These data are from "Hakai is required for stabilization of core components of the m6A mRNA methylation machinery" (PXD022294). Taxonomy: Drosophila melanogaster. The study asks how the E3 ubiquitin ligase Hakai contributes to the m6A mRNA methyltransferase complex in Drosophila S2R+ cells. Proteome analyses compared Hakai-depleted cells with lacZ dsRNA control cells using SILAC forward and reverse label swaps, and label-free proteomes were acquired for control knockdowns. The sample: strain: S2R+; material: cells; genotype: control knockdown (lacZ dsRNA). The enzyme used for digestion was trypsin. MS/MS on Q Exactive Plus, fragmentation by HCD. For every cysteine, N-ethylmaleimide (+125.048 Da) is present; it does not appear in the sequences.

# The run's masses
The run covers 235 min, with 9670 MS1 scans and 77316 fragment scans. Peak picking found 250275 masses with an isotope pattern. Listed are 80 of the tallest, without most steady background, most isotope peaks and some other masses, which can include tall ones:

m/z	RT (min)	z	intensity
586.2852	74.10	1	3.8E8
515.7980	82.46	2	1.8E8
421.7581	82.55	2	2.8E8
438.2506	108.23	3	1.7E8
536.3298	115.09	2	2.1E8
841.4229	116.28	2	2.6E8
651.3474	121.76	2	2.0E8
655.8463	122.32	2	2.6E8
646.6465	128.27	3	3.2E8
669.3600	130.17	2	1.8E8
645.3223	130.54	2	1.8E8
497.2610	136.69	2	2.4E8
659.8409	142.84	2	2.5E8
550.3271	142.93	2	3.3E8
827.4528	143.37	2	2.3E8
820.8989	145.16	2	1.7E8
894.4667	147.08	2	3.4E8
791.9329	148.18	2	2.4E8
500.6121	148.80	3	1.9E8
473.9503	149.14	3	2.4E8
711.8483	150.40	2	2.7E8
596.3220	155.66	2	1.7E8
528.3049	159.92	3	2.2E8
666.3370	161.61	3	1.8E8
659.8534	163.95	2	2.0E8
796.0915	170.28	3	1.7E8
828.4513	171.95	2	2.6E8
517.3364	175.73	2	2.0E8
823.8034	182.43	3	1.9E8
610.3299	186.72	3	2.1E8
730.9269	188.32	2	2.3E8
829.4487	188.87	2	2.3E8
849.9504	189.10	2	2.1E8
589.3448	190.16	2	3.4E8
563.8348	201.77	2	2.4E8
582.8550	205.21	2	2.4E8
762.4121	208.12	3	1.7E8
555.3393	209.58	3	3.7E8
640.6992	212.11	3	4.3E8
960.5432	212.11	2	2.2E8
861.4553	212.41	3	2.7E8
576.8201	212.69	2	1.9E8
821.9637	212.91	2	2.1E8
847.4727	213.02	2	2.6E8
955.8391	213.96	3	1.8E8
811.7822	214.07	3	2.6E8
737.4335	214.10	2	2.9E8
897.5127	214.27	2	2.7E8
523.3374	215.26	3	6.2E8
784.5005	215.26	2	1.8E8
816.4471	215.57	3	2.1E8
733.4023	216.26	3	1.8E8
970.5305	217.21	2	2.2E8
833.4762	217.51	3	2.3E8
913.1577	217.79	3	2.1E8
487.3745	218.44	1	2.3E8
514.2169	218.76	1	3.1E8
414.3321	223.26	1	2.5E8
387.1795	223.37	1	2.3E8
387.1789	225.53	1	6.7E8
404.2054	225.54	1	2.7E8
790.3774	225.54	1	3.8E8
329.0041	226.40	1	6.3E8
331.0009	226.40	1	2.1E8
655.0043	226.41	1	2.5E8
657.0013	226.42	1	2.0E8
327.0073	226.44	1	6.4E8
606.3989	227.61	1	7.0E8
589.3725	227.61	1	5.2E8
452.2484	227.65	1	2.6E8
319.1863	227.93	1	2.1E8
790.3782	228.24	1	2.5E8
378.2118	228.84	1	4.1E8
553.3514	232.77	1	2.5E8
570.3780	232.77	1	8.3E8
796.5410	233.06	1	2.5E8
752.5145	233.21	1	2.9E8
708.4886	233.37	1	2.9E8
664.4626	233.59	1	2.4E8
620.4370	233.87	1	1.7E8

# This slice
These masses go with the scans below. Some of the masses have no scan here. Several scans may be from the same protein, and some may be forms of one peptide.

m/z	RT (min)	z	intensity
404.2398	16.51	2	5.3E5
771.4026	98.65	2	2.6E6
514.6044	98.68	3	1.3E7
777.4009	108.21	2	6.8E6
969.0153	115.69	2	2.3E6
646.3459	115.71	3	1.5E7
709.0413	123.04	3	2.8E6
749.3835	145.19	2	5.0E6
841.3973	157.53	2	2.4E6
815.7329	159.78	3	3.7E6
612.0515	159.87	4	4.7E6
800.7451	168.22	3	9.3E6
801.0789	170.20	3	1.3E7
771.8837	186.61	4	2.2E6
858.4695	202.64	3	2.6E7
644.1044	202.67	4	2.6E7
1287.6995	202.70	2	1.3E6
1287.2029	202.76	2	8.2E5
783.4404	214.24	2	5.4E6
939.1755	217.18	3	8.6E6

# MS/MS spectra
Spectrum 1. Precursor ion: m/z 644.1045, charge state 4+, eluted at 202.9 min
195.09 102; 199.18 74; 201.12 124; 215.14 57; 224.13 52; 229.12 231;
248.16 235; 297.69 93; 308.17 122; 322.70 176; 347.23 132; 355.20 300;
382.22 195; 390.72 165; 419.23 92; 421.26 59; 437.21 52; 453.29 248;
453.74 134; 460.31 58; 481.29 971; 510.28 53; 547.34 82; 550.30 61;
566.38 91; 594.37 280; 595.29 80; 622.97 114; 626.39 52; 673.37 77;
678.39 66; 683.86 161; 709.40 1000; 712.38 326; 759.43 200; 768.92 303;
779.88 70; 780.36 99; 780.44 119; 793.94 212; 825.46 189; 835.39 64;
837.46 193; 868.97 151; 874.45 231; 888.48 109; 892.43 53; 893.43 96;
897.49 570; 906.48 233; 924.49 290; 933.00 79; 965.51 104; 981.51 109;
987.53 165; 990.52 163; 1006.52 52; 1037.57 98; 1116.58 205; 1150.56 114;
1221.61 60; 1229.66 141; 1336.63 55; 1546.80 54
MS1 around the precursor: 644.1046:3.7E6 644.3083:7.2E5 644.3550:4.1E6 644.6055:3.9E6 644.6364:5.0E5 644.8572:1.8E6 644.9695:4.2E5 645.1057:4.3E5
What it could be: {"RPGAVLDAGSLLGHLELDDPSLVTK": "99%"}
Source protein: Acetyl-CoA carboxylase, isoform A (Acc, A1Z784)
Explained peaks: [(195.09, "int. GH"), (201.12, "int. SL"), (229.12, "int. LD"), (248.16, "y(2)"), (297.69, "b(6)^2+"), (308.17, "int. LGH"), (322.70, "y(6)^2+"), (347.23, "y(3)"), (355.20, "b(7)^2+"), (382.22, "b(4)"), (390.72, "b(8)^2+"), (419.23, "b(9)^2+"), (421.26, "int. LLGH"), (437.21, "int. GHLE"), (453.29, "a(5)"), (453.74, "b(10)-H2O^2+"), (460.31, "y(4)"), (481.29, "b(5)"), (510.28, "b(11)-H2O^2+"), (547.34, "y(5)"), (566.38, "a(6)"), (594.37, "b(6)"), (626.39, "y(6)-H2O"), (683.86, "y(12)^2+"), (709.40, "b(7)"), (712.38, "y(13)^2+"), (759.43, "y(7)"), (768.92, "y(14)^2+"), (780.44, "b(8)"), (793.94, "b(16)^2+"), (825.46, "y(15)^2+"), (837.46, "b(9)"), (868.97, "y(16)^2+"), (874.45, "y(8)"), (888.48, "y(17)-H2O^2+"), (897.49, "y(17)^2+"), (906.48, "b(10)-H2O"), (924.49, "b(10)"), (933.00, "y(18)^2+"), (965.51, "b(19)^2+"), (981.51, "y(19)-H2O^2+"), (987.53, "y(9)"), (990.52, "y(19)^2+"), (1037.57, "b(11)"), (1116.58, "y(10)"), (1229.66, "y(11)")]

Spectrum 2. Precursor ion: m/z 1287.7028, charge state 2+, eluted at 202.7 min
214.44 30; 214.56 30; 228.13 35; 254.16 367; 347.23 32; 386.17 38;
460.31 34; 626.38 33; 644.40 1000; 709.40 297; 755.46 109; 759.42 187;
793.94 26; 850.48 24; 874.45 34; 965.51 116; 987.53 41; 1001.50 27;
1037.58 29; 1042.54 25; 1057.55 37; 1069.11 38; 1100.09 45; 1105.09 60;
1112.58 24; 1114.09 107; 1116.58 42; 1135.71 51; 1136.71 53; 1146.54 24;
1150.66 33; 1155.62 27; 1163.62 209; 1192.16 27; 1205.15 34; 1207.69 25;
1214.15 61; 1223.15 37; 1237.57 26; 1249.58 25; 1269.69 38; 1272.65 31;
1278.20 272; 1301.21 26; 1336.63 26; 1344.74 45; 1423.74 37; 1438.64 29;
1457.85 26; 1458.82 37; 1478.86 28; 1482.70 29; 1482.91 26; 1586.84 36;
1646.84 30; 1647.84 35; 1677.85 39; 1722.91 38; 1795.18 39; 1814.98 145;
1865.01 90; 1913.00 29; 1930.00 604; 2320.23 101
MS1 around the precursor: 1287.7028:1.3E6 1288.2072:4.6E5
What it could be: {"RPGAVLDAGSLLGHLELDDPSLVTK as its M+1 isotope": "99%"}
Source protein: Acetyl-CoA carboxylase, isoform A (Acc, A1Z784)
Explained peaks: [(228.13, "int. GAV"), (254.16, "b(2)"), (347.23, "y(3)"), (460.31, "y(4)"), (626.38, "y(6)-H2O"), (644.40, "y(6)"), (709.40, "b(7)"), (759.42, "y(7)"), (793.94, "b(16)^2+"), (850.48, "b(17)^2+"), (874.45, "y(8)"), (965.51, "b(19)^2+"), (987.53, "y(9)"), (1037.58, "b(11)"), (1057.55, "b(21)^2+"), (1105.09, "b(22)-H2O^2+"), (1114.09, "b(22)^2+"), (1116.58, "y(10)"), (1150.66, "b(12)"), (1163.62, "b(23)^2+"), (1205.15, "b(24)-H2O^2+"), (1207.69, "b(13)"), (1214.15, "b(24)^2+"), (1278.20, "p-H2O^2+"), (1344.74, "b(14)"), (1423.74, "y(13)"), (1814.98, "b(18)"), (1865.01, "y(18)"), (1930.00, "b(19)"), (2320.23, "y(23)")]

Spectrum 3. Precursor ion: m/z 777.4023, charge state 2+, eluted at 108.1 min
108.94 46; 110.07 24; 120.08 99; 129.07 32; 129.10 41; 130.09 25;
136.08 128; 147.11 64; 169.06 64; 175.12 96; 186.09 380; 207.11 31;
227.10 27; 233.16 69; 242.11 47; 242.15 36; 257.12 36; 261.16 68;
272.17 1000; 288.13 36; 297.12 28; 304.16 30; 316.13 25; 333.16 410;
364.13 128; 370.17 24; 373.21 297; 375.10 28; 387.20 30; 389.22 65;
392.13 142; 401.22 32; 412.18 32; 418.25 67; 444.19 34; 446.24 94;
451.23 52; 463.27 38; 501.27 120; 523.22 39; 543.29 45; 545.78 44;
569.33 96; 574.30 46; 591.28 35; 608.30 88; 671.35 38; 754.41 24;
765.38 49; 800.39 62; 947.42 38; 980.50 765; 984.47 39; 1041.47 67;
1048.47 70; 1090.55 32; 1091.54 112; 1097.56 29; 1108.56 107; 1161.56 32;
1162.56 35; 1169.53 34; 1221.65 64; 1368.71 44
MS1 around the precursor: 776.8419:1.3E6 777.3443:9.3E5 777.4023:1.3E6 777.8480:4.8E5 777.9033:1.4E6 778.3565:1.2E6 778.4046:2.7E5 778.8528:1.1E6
What it could be: {"GQFLQPENAPVPEK": "99%"}
Source protein: Acetyl-CoA carboxylase, isoform A (Acc, A1Z784)
Explained peaks: [(120.08, "imm F"), (129.10, "y(1)-H2O"), (130.09, "y(1)-NH3"), (147.11, "y(1)"), (169.06, "b(2)-NH3"), (186.09, "b(2)"), (227.10, "int. PE"), (233.16, "int. FL-CO"), (242.15, "int. LQ"), (261.16, "int. FL"), (316.13, "b(3)-NH3"), (333.16, "b(3)"), (373.21, "y(3)"), (389.22, "int. QFL"), (412.18, "int. PENA"), (418.25, "a(4)"), (446.24, "b(4)"), (545.78, "y(10)-H2O^2+"), (569.33, "y(5)"), (574.30, "b(5)"), (608.30, "int. PENAPV"), (671.35, "b(6)"), (754.41, "y(7)"), (800.39, "b(7)"), (980.50, "y(9)"), (1090.55, "y(10)-H2O"), (1091.54, "y(10)-NH3"), (1108.56, "y(10)"), (1221.65, "y(11)"), (1368.71, "y(12)")]
Likely interfering peptide: YCLTM[Oxidation]EQGVDPR (2+, m/z 776.84): y(1) 175.12, y(2) 272.17, y(3) 387.20, b(2) 392.13, y(5) 543.29, y(8) 947.42, y(9) 1048.47, y(10) 1161.56

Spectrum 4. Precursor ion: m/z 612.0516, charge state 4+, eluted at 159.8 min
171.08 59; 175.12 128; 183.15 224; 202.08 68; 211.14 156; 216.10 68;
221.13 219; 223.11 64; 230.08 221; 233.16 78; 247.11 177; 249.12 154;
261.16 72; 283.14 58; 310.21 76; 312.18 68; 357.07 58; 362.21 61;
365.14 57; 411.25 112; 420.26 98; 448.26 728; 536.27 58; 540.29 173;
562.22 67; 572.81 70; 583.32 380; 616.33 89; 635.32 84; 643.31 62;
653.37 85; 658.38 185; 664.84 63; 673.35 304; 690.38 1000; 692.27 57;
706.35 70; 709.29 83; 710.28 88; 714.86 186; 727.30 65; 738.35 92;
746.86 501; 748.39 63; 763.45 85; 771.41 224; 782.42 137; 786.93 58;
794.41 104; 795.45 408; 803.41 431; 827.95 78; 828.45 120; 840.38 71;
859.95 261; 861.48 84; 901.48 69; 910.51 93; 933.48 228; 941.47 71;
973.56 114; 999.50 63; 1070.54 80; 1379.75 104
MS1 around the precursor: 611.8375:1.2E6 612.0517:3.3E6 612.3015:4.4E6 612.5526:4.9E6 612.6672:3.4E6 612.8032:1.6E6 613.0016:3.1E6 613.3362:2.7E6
What it could be: {"SGANSYFLLM[Oxidation]NSSFKEIEVHR": "99%"}
Source protein: Acetyl-CoA carboxylase, isoform A (Acc, A1Z784)
Explained peaks: [(175.12, "y(1)"), (216.10, "b(3)"), (312.18, "y(2)"), (365.14, "int. NSY"), (411.25, "y(3)"), (540.29, "y(4)"), (562.22, "b(6)-H2O"), (572.81, "y(9)^2+"), (616.33, "y(10)^2+"), (653.37, "y(5)"), (664.84, "y(11)-NH3^2+"), (673.35, "y(11)^2+"), (709.29, "b(7)-H2O"), (710.28, "b(7)-NH3"), (714.86, "y(12)-CH4SO^2+"), (727.30, "b(7)"), (738.35, "y(12)-NH3^2+"), (746.86, "y(12)^2+"), (771.41, "y(13)-CH4SO^2+"), (782.42, "y(6)"), (794.41, "y(13)-H2O^2+"), (803.41, "y(13)^2+"), (827.95, "y(14)-CH4SO^2+"), (828.45, "y(14)-CH4SO^2+ 13C"), (840.38, "b(8)"), (859.95, "y(14)^2+"), (901.48, "y(15)-CH4SO^2+"), (910.51, "y(7)"), (933.48, "y(15)^2+")]
Likely interfering peptide: VM[Oxidation]PIPLVANHLEAIM[Oxidation]R (3+, m/z 612.67): b(2) 247.11, y(5) 635.32, y(8) 999.50, y(9) 1070.54, y(12) 1379.75

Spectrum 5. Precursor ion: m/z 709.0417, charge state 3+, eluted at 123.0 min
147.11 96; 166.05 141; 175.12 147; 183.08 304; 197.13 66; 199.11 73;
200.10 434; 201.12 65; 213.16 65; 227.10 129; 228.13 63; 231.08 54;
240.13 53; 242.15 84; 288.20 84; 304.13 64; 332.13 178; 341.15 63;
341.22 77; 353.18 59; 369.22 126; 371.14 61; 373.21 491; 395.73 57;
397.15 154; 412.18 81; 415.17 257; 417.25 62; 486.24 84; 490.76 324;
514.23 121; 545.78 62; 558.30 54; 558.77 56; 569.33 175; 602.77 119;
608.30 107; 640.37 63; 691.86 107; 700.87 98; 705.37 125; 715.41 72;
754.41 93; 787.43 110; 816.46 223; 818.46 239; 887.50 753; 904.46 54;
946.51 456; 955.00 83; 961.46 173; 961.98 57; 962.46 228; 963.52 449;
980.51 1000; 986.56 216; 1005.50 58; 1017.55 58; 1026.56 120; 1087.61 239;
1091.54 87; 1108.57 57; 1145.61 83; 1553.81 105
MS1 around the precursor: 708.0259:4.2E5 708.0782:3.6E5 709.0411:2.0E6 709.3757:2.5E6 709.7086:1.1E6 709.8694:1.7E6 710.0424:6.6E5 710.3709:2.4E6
Against scan 3, this peptide measures about 571.31 Da heavier. Shared peaks include that scan's y(1), y(3), y(5), y(7), y(9) and y(10). Moved by the same mass: scan 3's b(3) to 904.46 (b(8) here), b(4) to 1017.55 (b(9) here), b(5) to 1145.61 (b(10) here).
What it could be: {"AQPFKGQFLQPENAPVPEK": "99%"}
Source protein: Acetyl-CoA carboxylase, isoform A (Acc, A1Z784)
Explained peaks: [(147.11, "y(1)"), (183.08, "b(2)-NH3"), (200.10, "b(2)"), (341.15, "int. PEN"), (373.21, "y(3)"), (412.18, "int. PENA"), (490.76, "y(9)^2+"), (545.78, "y(10)-H2O^2+"), (558.30, "int. PFKGQ"), (569.33, "y(5)"), (608.30, "int. PENAPV"), (640.37, "y(6)"), (705.37, "int. PFKGQF"), (754.41, "y(7)"), (904.46, "b(8)"), (955.00, "y(17)-NH3^2+"), (963.52, "y(17)^2+"), (980.51, "y(9)"), (1017.55, "b(9)"), (1091.54, "y(10)-NH3"), (1108.57, "y(10)"), (1145.61, "b(10)"), (1553.81, "y(14)")]

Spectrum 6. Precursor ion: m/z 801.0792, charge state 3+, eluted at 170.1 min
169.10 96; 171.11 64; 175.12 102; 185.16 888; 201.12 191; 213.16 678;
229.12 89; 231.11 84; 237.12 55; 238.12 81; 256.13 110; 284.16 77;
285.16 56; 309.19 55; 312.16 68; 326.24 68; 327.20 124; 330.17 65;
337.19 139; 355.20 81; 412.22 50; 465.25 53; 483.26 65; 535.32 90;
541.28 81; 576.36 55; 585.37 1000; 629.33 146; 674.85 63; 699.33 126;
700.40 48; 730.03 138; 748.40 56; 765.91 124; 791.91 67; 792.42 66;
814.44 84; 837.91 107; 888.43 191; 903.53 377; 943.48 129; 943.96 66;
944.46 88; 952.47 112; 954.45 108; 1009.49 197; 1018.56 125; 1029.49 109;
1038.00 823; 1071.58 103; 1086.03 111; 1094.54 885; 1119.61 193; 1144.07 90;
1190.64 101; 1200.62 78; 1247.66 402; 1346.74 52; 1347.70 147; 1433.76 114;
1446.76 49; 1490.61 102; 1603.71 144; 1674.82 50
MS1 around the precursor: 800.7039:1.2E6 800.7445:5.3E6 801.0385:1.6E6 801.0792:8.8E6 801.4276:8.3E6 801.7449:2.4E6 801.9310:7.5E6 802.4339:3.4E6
What it could be: {"IVIGNQTCVFEKENDPSLLR as its M+1 isotope": "99%"}
Source protein: Acetyl-CoA carboxylase, isoform A (Acc, A1Z784)
Explained peaks: [(171.11, "int. IG"), (175.12, "y(1)"), (185.16, "a(2)"), (201.12, "int. SL"), (213.16, "b(2)"), (285.16, "int. IGN"), (326.24, "b(3)"), (585.37, "y(5)"), (700.40, "y(6)"), (730.03, "y(18)^3+"), (814.44, "y(7)"), (837.91, "y(13)^2+"), (888.43, "y(14)^2+"), (943.48, "y(8)"), (943.96, "y(15)-NH3^2+"), (944.46, "y(15)-NH3^2+ 13C"), (952.47, "y(15)^2+"), (1009.49, "y(16)^2+"), (1029.49, "y(17)-NH3^2+"), (1038.00, "y(17)^2+"), (1071.58, "y(9)"), (1086.03, "y(18)-NH3^2+"), (1094.54, "y(18)^2+"), (1144.07, "y(19)^2+"), (1200.62, "p^2+"), (1347.70, "y(11)"), (1446.76, "y(12)"), (1674.82, "y(13)")]

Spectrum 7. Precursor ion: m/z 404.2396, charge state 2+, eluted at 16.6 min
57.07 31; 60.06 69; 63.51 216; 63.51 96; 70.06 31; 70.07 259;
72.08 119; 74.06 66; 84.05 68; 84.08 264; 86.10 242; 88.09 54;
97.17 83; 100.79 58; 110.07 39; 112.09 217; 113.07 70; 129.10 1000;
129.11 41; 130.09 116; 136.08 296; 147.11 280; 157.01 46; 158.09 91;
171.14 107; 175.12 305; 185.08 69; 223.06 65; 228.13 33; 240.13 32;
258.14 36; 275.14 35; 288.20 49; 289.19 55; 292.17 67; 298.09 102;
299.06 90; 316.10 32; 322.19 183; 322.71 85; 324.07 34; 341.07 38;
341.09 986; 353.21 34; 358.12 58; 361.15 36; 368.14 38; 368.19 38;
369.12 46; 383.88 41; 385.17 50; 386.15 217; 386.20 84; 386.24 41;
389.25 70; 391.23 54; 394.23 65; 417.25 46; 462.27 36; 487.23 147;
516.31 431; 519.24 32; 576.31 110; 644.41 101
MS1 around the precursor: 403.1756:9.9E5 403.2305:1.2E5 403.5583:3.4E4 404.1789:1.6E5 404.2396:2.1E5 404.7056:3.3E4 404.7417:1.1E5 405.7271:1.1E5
What it could be: {"YKVQAAK": "99%"}
Source protein: Acetyl-CoA carboxylase, isoform A (Acc, A1Z784)
Explained peaks: [(72.08, "imm V"), (84.05, "imm Q-NH3"), (84.08, "imm K-NH3"), (129.10, "y(1)-H2O"), (130.09, "y(1)-NH3"), (136.08, "imm Y"), (147.11, "y(1)"), (275.14, "b(2)-NH3"), (289.19, "y(3)"), (292.17, "b(2)"), (322.71, "y(6)^2+"), (391.23, "b(3)"), (417.25, "y(4)"), (516.31, "y(5)"), (644.41, "y(6)")]

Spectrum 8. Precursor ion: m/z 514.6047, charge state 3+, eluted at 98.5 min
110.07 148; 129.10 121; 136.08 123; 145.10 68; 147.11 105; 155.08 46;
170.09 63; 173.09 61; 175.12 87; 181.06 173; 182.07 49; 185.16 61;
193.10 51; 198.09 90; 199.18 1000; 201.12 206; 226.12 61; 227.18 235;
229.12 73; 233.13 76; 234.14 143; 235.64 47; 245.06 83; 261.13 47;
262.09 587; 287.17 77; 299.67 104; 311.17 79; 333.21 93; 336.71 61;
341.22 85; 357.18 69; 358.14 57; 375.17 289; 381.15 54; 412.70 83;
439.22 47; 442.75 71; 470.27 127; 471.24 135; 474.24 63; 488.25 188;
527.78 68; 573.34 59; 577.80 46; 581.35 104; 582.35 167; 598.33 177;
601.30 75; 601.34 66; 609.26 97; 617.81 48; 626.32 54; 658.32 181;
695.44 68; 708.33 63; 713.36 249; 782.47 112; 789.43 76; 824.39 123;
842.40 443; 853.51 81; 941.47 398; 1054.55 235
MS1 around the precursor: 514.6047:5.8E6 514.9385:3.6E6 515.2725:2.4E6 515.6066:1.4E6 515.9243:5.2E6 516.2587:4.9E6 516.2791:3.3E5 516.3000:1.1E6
What it could be: {"LINM[Oxidation]IVEDGAHVSK": "99%"}
Source protein: Acetyl-CoA carboxylase, isoform A (Acc, A1Z784)
Explained peaks: [(110.07, "imm H"), (129.10, "y(1)-H2O"), (147.11, "y(1)"), (199.18, "a(2)"), (201.12, "int. VE-CO"), (227.18, "b(2)"), (229.12, "int. VE"), (233.13, "int. M[Oxidation]I-CO"), (234.14, "y(2)"), (235.64, "y(4)^2+"), (261.13, "int. M[Oxidation]I"), (262.09, "int. NM[Oxidation]"), (299.67, "y(6)^2+"), (333.21, "y(3)"), (341.22, "b(3)"), (357.18, "y(7)^2+"), (375.17, "int. INM[Oxidation]"), (381.15, "int. DGAH"), (412.70, "y(8)-H2O^2+"), (439.22, "y(12)^3+"), (470.27, "y(4)"), (471.24, "y(9)^2+"), (474.24, "int. NM[Oxidation]IV"), (488.25, "b(4)"), (527.78, "y(10)^2+"), (573.34, "a(5)"), (598.33, "y(6)"), (601.30, "y(11)^2+"), (601.34, "b(5)"), (626.32, "y(12)-CH4SO^2+"), (658.32, "y(12)^2+"), (713.36, "y(7)"), (824.39, "y(8)-H2O"), (842.40, "y(8)"), (941.47, "y(9)"), (1054.55, "y(10)")]

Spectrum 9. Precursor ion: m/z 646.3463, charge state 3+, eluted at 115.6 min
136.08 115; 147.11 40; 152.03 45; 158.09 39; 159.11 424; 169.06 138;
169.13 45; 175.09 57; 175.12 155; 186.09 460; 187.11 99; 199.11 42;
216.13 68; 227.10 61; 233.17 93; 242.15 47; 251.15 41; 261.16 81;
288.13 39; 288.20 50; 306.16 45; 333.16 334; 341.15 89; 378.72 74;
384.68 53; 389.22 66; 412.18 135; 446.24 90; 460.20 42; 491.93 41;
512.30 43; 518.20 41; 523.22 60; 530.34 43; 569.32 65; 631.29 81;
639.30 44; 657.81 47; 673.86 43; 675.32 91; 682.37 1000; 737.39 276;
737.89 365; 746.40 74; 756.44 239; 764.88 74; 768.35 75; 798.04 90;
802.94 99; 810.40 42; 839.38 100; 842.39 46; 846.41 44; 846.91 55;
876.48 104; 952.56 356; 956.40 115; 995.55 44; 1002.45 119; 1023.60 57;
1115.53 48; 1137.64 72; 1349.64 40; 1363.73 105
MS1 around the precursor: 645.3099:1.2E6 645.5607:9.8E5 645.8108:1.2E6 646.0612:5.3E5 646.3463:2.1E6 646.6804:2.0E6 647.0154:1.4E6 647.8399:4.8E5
Compared with scan 3, the neutral mass is about 383.23 Da heavier. The peaks in common include scan 3's b(2), b(3) and b(4). Shifted by that mass: scan 3's y(1) to 530.34 (y(4) here), y(3) to 756.44 (y(6) here), y(5) to 952.56 (y(8) here), y(7) to 1137.64 (y(10) here), y(9) to 1363.73 (y(12) here).
What it could be: {"GQFLQPENAPVPEKLNR": "99%"}
Source protein: Acetyl-CoA carboxylase, isoform A (Acc, A1Z784)
Explained peaks: [(158.09, "a(2)"), (169.06, "b(2)-NH3"), (175.12, "y(1)"), (186.09, "b(2)"), (199.11, "int. PE-CO"), (227.10, "int. PE"), (233.17, "int. FL-CO"), (242.15, "int. LQ"), (261.16, "int. FL"), (333.16, "b(3)"), (341.15, "int. PEN"), (378.72, "y(6)^2+"), (389.22, "int. QFL"), (412.18, "int. PENA"), (446.24, "b(4)"), (512.30, "y(9)^2+"), (530.34, "y(4)"), (569.32, "y(10)^2+"), (673.86, "y(12)-NH3^2+"), (682.37, "y(12)^2+"), (737.39, "y(13)-H2O^2+"), (737.89, "y(13)-NH3^2+"), (746.40, "y(13)^2+"), (756.44, "y(6)"), (802.94, "y(14)^2+"), (876.48, "y(15)^2+"), (952.56, "y(8)"), (1023.60, "y(9)"), (1137.64, "y(10)"), (1363.73, "y(12)")]
Likely interfering peptide: SVSKEDIHSM[Oxidation]VPHLYAHICDR (4+, m/z 645.31): b(2) 187.11, y(3) 518.20, y(4) 631.29, y(5) 768.35, y(6) 839.38, y(7) 1002.45, y(8) 1115.53, y(10) 1349.64

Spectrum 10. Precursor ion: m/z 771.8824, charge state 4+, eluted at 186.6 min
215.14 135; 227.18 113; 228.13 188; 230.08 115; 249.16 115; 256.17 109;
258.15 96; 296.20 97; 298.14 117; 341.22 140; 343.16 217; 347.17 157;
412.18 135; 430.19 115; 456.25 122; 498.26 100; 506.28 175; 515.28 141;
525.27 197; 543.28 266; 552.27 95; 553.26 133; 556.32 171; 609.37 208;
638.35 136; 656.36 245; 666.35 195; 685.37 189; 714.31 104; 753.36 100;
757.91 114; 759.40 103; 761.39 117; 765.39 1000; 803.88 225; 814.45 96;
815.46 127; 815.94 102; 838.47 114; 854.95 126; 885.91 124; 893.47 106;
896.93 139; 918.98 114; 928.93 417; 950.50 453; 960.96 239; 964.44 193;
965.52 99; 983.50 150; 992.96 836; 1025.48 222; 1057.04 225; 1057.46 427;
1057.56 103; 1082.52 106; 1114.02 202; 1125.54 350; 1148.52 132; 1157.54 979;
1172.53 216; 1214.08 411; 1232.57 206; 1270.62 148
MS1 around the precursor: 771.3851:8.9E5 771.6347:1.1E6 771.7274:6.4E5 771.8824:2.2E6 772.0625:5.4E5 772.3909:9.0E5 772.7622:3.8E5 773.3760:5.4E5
What it could be: {"LSDGGLLISLEGASYTTYM[Oxidation]KEEVDRYR as its M+2 isotope": "90%"}
Source protein: Acetyl-CoA carboxylase, isoform A (Acc, A1Z784)
Explained peaks: [(227.18, "int. LL"), (228.13, "int. GGL"), (230.08, "int. DGG"), (258.15, "int. KE"), (298.14, "b(3)-H2O"), (341.22, "int. GGLL"), (343.16, "int. DGGL"), (412.18, "b(5)-H2O"), (430.19, "b(5)"), (515.28, "a(6)"), (525.27, "b(6)-H2O"), (543.28, "b(6)"), (638.35, "b(7)-H2O"), (656.36, "b(7)"), (753.36, "y(11)^2+"), (803.88, "y(12)^2+"), (838.47, "b(9)-H2O"), (896.93, "y(14)-CH4SO^2+"), (928.93, "y(14)^2+"), (960.96, "y(16)-CH4SO^2+"), (964.44, "y(15)^2+"), (992.96, "y(16)^2+"), (1114.02, "y(18)^2+"), (1125.54, "y(19)-CH4SO^2+"), (1148.52, "y(19)-H2O^2+"), (1157.54, "y(19)^2+"), (1214.08, "y(20)^2+"), (1270.62, "y(21)^2+")]

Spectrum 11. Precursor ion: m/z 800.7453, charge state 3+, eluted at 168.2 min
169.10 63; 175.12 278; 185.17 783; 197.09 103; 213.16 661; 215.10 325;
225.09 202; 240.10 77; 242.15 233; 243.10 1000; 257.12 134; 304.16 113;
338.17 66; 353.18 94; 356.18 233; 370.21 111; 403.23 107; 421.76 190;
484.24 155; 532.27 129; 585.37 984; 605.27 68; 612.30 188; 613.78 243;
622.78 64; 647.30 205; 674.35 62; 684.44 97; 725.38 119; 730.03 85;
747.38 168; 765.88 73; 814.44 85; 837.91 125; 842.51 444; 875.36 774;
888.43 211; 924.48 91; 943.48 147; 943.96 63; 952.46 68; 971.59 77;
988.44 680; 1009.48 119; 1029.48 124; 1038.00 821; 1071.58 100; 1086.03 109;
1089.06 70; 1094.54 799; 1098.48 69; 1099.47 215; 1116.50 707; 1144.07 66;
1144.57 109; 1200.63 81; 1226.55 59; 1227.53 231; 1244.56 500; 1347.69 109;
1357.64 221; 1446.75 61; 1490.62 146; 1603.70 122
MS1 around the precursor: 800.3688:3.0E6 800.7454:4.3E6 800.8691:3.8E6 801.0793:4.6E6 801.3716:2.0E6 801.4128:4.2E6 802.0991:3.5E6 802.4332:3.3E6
What it could be: {"IVIGNQTCVFEKENDPSLLR": "99%"}
Source protein: Acetyl-CoA carboxylase, isoform A (Acc, A1Z784)
Explained peaks: [(175.12, "y(1)"), (185.17, "a(2)"), (213.16, "b(2)"), (585.37, "y(5)"), (674.35, "y(11)^2+"), (730.03, "y(18)^3+"), (814.44, "y(7)"), (837.91, "y(13)^2+"), (888.43, "y(14)^2+"), (943.48, "y(8)"), (943.96, "y(15)-NH3^2+"), (952.46, "y(15)^2+"), (1009.48, "y(16)^2+"), (1029.48, "y(17)-NH3^2+"), (1038.00, "y(17)^2+"), (1071.58, "y(9)"), (1086.03, "y(18)-NH3^2+"), (1094.54, "y(18)^2+"), (1144.07, "y(19)^2+"), (1144.57, "y(19)^2+ 13C"), (1347.69, "y(11)"), (1446.75, "y(12)")]

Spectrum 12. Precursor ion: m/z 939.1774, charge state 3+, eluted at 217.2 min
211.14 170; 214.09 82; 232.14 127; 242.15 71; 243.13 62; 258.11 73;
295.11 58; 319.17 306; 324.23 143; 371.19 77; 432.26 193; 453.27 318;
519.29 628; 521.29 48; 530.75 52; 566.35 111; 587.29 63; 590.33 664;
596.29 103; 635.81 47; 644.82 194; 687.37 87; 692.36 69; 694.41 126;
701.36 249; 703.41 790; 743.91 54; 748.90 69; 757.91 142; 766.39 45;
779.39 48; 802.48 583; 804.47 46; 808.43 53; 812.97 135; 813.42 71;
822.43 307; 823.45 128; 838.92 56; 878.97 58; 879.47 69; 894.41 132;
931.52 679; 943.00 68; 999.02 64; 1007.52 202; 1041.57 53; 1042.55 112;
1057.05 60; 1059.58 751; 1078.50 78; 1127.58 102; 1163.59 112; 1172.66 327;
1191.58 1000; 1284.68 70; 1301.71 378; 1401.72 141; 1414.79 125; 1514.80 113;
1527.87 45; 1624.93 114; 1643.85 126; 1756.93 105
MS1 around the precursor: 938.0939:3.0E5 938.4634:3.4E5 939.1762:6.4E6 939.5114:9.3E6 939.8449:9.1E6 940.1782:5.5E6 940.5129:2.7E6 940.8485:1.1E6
What it could be: {"FM[Oxidation]QSLRDPSLPLLELQEVIASISGR": "90%"}
Source protein: Acetyl-CoA carboxylase, isoform A (Acc, A1Z784)
Explained peaks: [(211.14, "int. LP"), (232.14, "y(2)"), (242.15, "int. LQ"), (243.13, "int. LE"), (258.11, "int. QE"), (295.11, "b(2)"), (319.17, "y(3)"), (324.23, "int. LPL"), (371.19, "int. ELQ"), (432.26, "y(4)"), (453.27, "int. PLLE"), (519.29, "y(5)"), (521.29, "y(10)-H2O^2+"), (530.75, "b(9)-H2O^2+"), (566.35, "int. PLLEL"), (587.29, "b(10)-H2O^2+"), (590.33, "y(6)"), (596.29, "b(10)^2+"), (635.81, "b(11)-H2O^2+"), (644.82, "b(11)^2+"), (692.36, "b(12)-H2O^2+"), (694.41, "int. PLLELQ"), (701.36, "b(12)^2+"), (703.41, "y(7)"), (748.90, "b(13)-H2O^2+"), (757.91, "b(13)^2+"), (779.39, "b(6)"), (802.48, "y(8)"), (812.97, "y(15)^2+"), (813.42, "b(14)-H2O^2+"), (822.43, "b(14)^2+"), (878.97, "b(15)^2+"), (879.47, "b(15)^2+ 13C"), (894.41, "b(7)"), (931.52, "y(9)"), (943.00, "b(16)^2+"), (999.02, "b(17)-NH3^2+"), (1007.52, "b(17)^2+"), (1041.57, "y(10)-H2O"), (1042.55, "y(10)-NH3"), (1057.05, "b(18)^2+"), (1059.58, "y(10)"), (1078.50, "b(9)"), (1127.58, "b(10)-CH4SO"), (1163.59, "a(10)"), (1172.66, "y(11)"), (1191.58, "b(10)"), (1284.68, "y(12)-NH3"), (1301.71, "y(12)"), (1401.72, "b(12)"), (1414.79, "y(13)"), (1514.80, "b(13)"), (1527.87, "y(14)"), (1624.93, "y(15)"), (1643.85, "b(14)"), (1756.93, "b(15)")]

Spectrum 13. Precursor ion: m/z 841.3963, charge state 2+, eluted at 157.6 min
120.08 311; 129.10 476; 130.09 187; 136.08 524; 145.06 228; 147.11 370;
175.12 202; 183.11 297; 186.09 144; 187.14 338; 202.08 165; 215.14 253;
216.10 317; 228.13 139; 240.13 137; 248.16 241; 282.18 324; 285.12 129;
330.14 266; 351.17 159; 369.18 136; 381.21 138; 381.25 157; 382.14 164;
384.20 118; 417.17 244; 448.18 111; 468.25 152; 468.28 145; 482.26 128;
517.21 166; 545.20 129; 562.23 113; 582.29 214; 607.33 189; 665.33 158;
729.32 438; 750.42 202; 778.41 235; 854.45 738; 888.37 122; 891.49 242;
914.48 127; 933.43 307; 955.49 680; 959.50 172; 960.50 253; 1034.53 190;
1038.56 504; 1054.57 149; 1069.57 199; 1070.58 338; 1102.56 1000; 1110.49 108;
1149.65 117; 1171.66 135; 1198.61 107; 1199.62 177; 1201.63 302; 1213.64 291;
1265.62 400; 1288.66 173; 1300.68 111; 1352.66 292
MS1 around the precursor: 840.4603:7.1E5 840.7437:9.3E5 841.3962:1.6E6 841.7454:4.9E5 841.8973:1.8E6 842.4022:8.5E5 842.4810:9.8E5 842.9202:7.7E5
What it could be: {"SGANSYFLLM[Oxidation]NSSFK": "99%"}
Source protein: Acetyl-CoA carboxylase, isoform A (Acc, A1Z784)
Explained peaks: [(120.08, "imm F"), (129.10, "y(1)-H2O"), (130.09, "y(1)-NH3"), (136.08, "imm Y"), (145.06, "b(2)"), (147.11, "y(1)"), (216.10, "b(3)"), (330.14, "b(4)"), (381.21, "y(3)"), (417.17, "b(5)"), (468.25, "y(4)"), (562.23, "b(6)-H2O"), (582.29, "y(5)"), (665.33, "y(6)-CH4SO"), (729.32, "y(6)"), (778.41, "y(7)-CH4SO"), (891.49, "y(8)-CH4SO"), (955.49, "y(8)"), (1038.56, "y(9)-CH4SO"), (1102.56, "y(9)"), (1201.63, "y(10)-CH4SO"), (1265.62, "y(10)"), (1288.66, "y(11)-CH4SO"), (1352.66, "y(11)")]

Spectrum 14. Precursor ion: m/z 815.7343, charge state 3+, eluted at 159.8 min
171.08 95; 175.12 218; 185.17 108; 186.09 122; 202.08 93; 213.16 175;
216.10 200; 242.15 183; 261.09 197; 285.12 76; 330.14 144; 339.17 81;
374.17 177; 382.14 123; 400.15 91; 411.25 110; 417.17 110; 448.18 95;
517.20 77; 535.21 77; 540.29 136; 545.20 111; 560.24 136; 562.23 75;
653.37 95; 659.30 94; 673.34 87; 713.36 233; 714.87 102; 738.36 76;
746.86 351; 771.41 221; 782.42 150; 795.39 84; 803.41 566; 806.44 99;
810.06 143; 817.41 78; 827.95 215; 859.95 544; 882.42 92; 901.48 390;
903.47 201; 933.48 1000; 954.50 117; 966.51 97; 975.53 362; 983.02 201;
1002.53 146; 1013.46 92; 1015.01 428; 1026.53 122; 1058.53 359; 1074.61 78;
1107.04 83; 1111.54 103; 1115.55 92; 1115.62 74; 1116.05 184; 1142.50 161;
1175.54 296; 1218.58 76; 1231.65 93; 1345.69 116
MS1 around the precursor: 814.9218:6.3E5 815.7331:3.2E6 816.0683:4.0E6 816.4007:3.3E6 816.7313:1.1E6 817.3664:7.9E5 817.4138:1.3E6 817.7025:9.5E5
The same neutral mass as scan 4, at another charge and at about the same time. Recurring here: scan 4's y(4), y(5), y(6), y(11)^2+, y(12)^2+, y(13)^2+, y(14)^2+ and y(15)^2+.
What it could be: {"SGANSYFLLM[Oxidation]NSSFKEIEVHR": "99%"}
Source protein: Acetyl-CoA carboxylase, isoform A (Acc, A1Z784)
Explained peaks: [(175.12, "y(1)"), (186.09, "int. AN"), (202.08, "int. NS"), (216.10, "b(3)"), (330.14, "b(4)"), (400.15, "b(5)-NH3"), (411.25, "y(3)"), (417.17, "b(5)"), (540.29, "y(4)"), (562.23, "b(6)-H2O"), (653.37, "y(5)"), (673.34, "y(11)^2+"), (714.87, "y(12)-CH4SO^2+"), (746.86, "y(12)^2+"), (771.41, "y(13)-CH4SO^2+"), (782.42, "y(6)"), (803.41, "y(13)^2+"), (810.06, "p-NH3^3+"), (827.95, "y(14)-CH4SO^2+"), (859.95, "y(14)^2+"), (901.48, "y(15)-CH4SO^2+"), (933.48, "y(15)^2+"), (983.02, "y(16)-CH4SO^2+"), (1015.01, "y(16)^2+"), (1026.53, "y(17)-CH4SO^2+"), (1058.53, "y(17)^2+"), (1107.04, "y(18)-NH3^2+"), (1115.55, "y(18)^2+"), (1116.05, "y(18)^2+ 13C"), (1231.65, "y(10)"), (1345.69, "y(11)")]

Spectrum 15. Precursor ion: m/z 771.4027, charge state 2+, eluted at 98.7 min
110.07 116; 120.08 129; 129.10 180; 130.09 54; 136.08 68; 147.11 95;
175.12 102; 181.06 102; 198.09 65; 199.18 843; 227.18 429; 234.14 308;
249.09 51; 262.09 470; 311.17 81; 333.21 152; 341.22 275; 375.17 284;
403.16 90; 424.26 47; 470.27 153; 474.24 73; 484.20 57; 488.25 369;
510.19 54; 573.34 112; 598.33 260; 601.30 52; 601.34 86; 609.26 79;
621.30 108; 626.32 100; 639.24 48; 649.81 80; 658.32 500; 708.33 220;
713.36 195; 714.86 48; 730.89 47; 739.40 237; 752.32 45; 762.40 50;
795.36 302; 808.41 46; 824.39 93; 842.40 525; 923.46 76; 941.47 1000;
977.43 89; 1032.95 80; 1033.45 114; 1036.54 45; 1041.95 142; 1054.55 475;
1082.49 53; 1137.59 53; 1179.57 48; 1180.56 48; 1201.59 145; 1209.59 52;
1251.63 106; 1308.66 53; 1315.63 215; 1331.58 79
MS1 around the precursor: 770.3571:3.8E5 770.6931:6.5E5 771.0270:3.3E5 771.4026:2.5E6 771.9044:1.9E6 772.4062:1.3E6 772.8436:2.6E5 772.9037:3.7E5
Same neutral mass as scan 8, at another charge and at about the same time. Shared peaks include that scan's y(4), y(6), y(7), y(8), y(9), y(10), y(11)^2+ and y(12)^2+.
What it could be: {"LINM[Oxidation]IVEDGAHVSK": "99%"}
Source protein: Acetyl-CoA carboxylase, isoform A (Acc, A1Z784)
Explained peaks: [(110.07, "imm H"), (129.10, "y(1)-H2O"), (130.09, "y(1)-NH3"), (147.11, "y(1)"), (199.18, "a(2)"), (227.18, "b(2)"), (234.14, "y(2)"), (262.09, "int. NM[Oxidation]"), (333.21, "y(3)"), (341.22, "b(3)"), (375.17, "int. INM[Oxidation]"), (424.26, "b(4)-CH4SO"), (470.27, "y(4)"), (474.24, "int. NM[Oxidation]IV"), (488.25, "b(4)"), (573.34, "a(5)"), (598.33, "y(6)"), (601.30, "y(11)^2+"), (601.34, "b(5)"), (626.32, "y(12)-CH4SO^2+"), (649.81, "y(12)-NH3^2+"), (658.32, "y(12)^2+"), (713.36, "y(7)"), (714.86, "y(13)^2+"), (739.40, "p-CH4SO^2+"), (762.40, "p-H2O^2+"), (824.39, "y(8)-H2O"), (842.40, "y(8)"), (923.46, "y(9)-H2O"), (941.47, "y(9)"), (1036.54, "y(10)-H2O"), (1054.55, "y(10)"), (1137.59, "y(11)-CH4SO"), (1201.59, "y(11)"), (1209.59, "b(11)"), (1251.63, "y(12)-CH4SO"), (1308.66, "b(12)"), (1315.63, "y(12)")]

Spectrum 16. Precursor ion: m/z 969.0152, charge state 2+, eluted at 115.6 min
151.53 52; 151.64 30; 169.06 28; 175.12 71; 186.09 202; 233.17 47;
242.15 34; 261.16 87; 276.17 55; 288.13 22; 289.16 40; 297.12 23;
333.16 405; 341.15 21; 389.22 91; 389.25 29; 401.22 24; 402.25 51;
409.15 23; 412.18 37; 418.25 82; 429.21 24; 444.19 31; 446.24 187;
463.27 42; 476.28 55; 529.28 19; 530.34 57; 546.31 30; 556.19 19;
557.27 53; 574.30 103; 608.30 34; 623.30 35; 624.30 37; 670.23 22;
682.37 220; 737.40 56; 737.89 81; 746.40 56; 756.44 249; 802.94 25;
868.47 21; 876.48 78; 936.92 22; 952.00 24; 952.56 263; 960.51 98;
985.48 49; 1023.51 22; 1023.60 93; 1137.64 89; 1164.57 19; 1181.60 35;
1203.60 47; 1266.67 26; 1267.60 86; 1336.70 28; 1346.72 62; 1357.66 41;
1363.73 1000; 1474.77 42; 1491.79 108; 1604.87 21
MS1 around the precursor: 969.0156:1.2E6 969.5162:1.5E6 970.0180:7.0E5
Same neutral mass as scan 9, in a different charge state and at about the same time. Shared peaks include scan 9's y(8), y(9), y(10), y(12), y(12)^2+, y(13)^2+, y(14)^2+ and y(15)^2+.
What it could be: {"GQFLQPENAPVPEKLNR": "99%"}
Source protein: Acetyl-CoA carboxylase, isoform A (Acc, A1Z784)
Explained peaks: [(169.06, "b(2)-NH3"), (175.12, "y(1)"), (186.09, "b(2)"), (233.17, "int. FL-CO"), (242.15, "int. LQ"), (261.16, "int. FL"), (289.16, "y(2)"), (333.16, "b(3)"), (341.15, "int. PEN"), (389.22, "int. QFL"), (402.25, "y(3)"), (412.18, "int. PENA"), (418.25, "a(4)"), (429.21, "b(4)-NH3"), (446.24, "b(4)"), (530.34, "y(4)"), (546.31, "a(5)"), (557.27, "b(5)-NH3"), (574.30, "b(5)"), (608.30, "int. PENAPV"), (682.37, "y(12)^2+"), (737.40, "y(13)-H2O^2+"), (737.89, "y(13)-NH3^2+"), (746.40, "y(13)^2+"), (756.44, "y(6)"), (802.94, "y(14)^2+"), (876.48, "y(15)^2+"), (952.56, "y(8)"), (960.51, "p-NH3^2+"), (985.48, "b(9)"), (1023.60, "y(9)"), (1137.64, "y(10)"), (1164.57, "b(11)-NH3"), (1181.60, "b(11)"), (1266.67, "y(11)"), (1346.72, "y(12)-NH3"), (1363.73, "y(12)"), (1474.77, "y(13)-NH3"), (1491.79, "y(13)"), (1604.87, "y(14)")]

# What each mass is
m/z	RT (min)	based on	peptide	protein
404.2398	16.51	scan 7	YKVQAAK	Acc
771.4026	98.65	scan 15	LINM[Oxidation]IVEDGAHVSK	Acc
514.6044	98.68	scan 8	LINM[Oxidation]IVEDGAHVSK	Acc
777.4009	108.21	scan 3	GQFLQPENAPVPEK	Acc
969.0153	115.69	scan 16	GQFLQPENAPVPEKLNR	Acc
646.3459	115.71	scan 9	GQFLQPENAPVPEKLNR	Acc
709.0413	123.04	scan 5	AQPFKGQFLQPENAPVPEK	Acc
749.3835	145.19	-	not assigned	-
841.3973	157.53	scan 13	SGANSYFLLM[Oxidation]NSSFK	Acc
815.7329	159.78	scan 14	SGANSYFLLM[Oxidation]NSSFKEIEVHR	Acc
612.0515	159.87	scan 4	SGANSYFLLM[Oxidation]NSSFKEIEVHR	Acc
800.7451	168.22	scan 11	IVIGNQTCVFEKENDPSLLR	Acc
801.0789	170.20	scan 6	IVIGNQTCVFEKENDPSLLR as its M+1 isotope	Acc
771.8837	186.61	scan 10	LSDGGLLISLEGASYTTYM[Oxidation]KEEVDRYR as its M+2 isotope	Acc
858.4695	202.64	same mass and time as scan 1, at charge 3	RPGAVLDAGSLLGHLELDDPSLVTK	Acc
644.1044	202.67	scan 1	RPGAVLDAGSLLGHLELDDPSLVTK	Acc
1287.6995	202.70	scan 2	RPGAVLDAGSLLGHLELDDPSLVTK as its M+1 isotope	Acc
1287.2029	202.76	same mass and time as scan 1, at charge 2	RPGAVLDAGSLLGHLELDDPSLVTK	Acc
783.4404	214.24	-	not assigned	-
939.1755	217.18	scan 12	FM[Oxidation]QSLRDPSLPLLELQEVIASISGR	Acc

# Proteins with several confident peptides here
- Scans 1, 2, 3, 4, 5, 6, 7, 8, 9, 10, 11, 12, 13, 14, 15 and 16: 11 peptides of Acetyl-CoA carboxylase, isoform A (Acc, A1Z784). These scans cover residues 818-892, 899-912, 941-987 and 1021-1045 of its 2482 residues.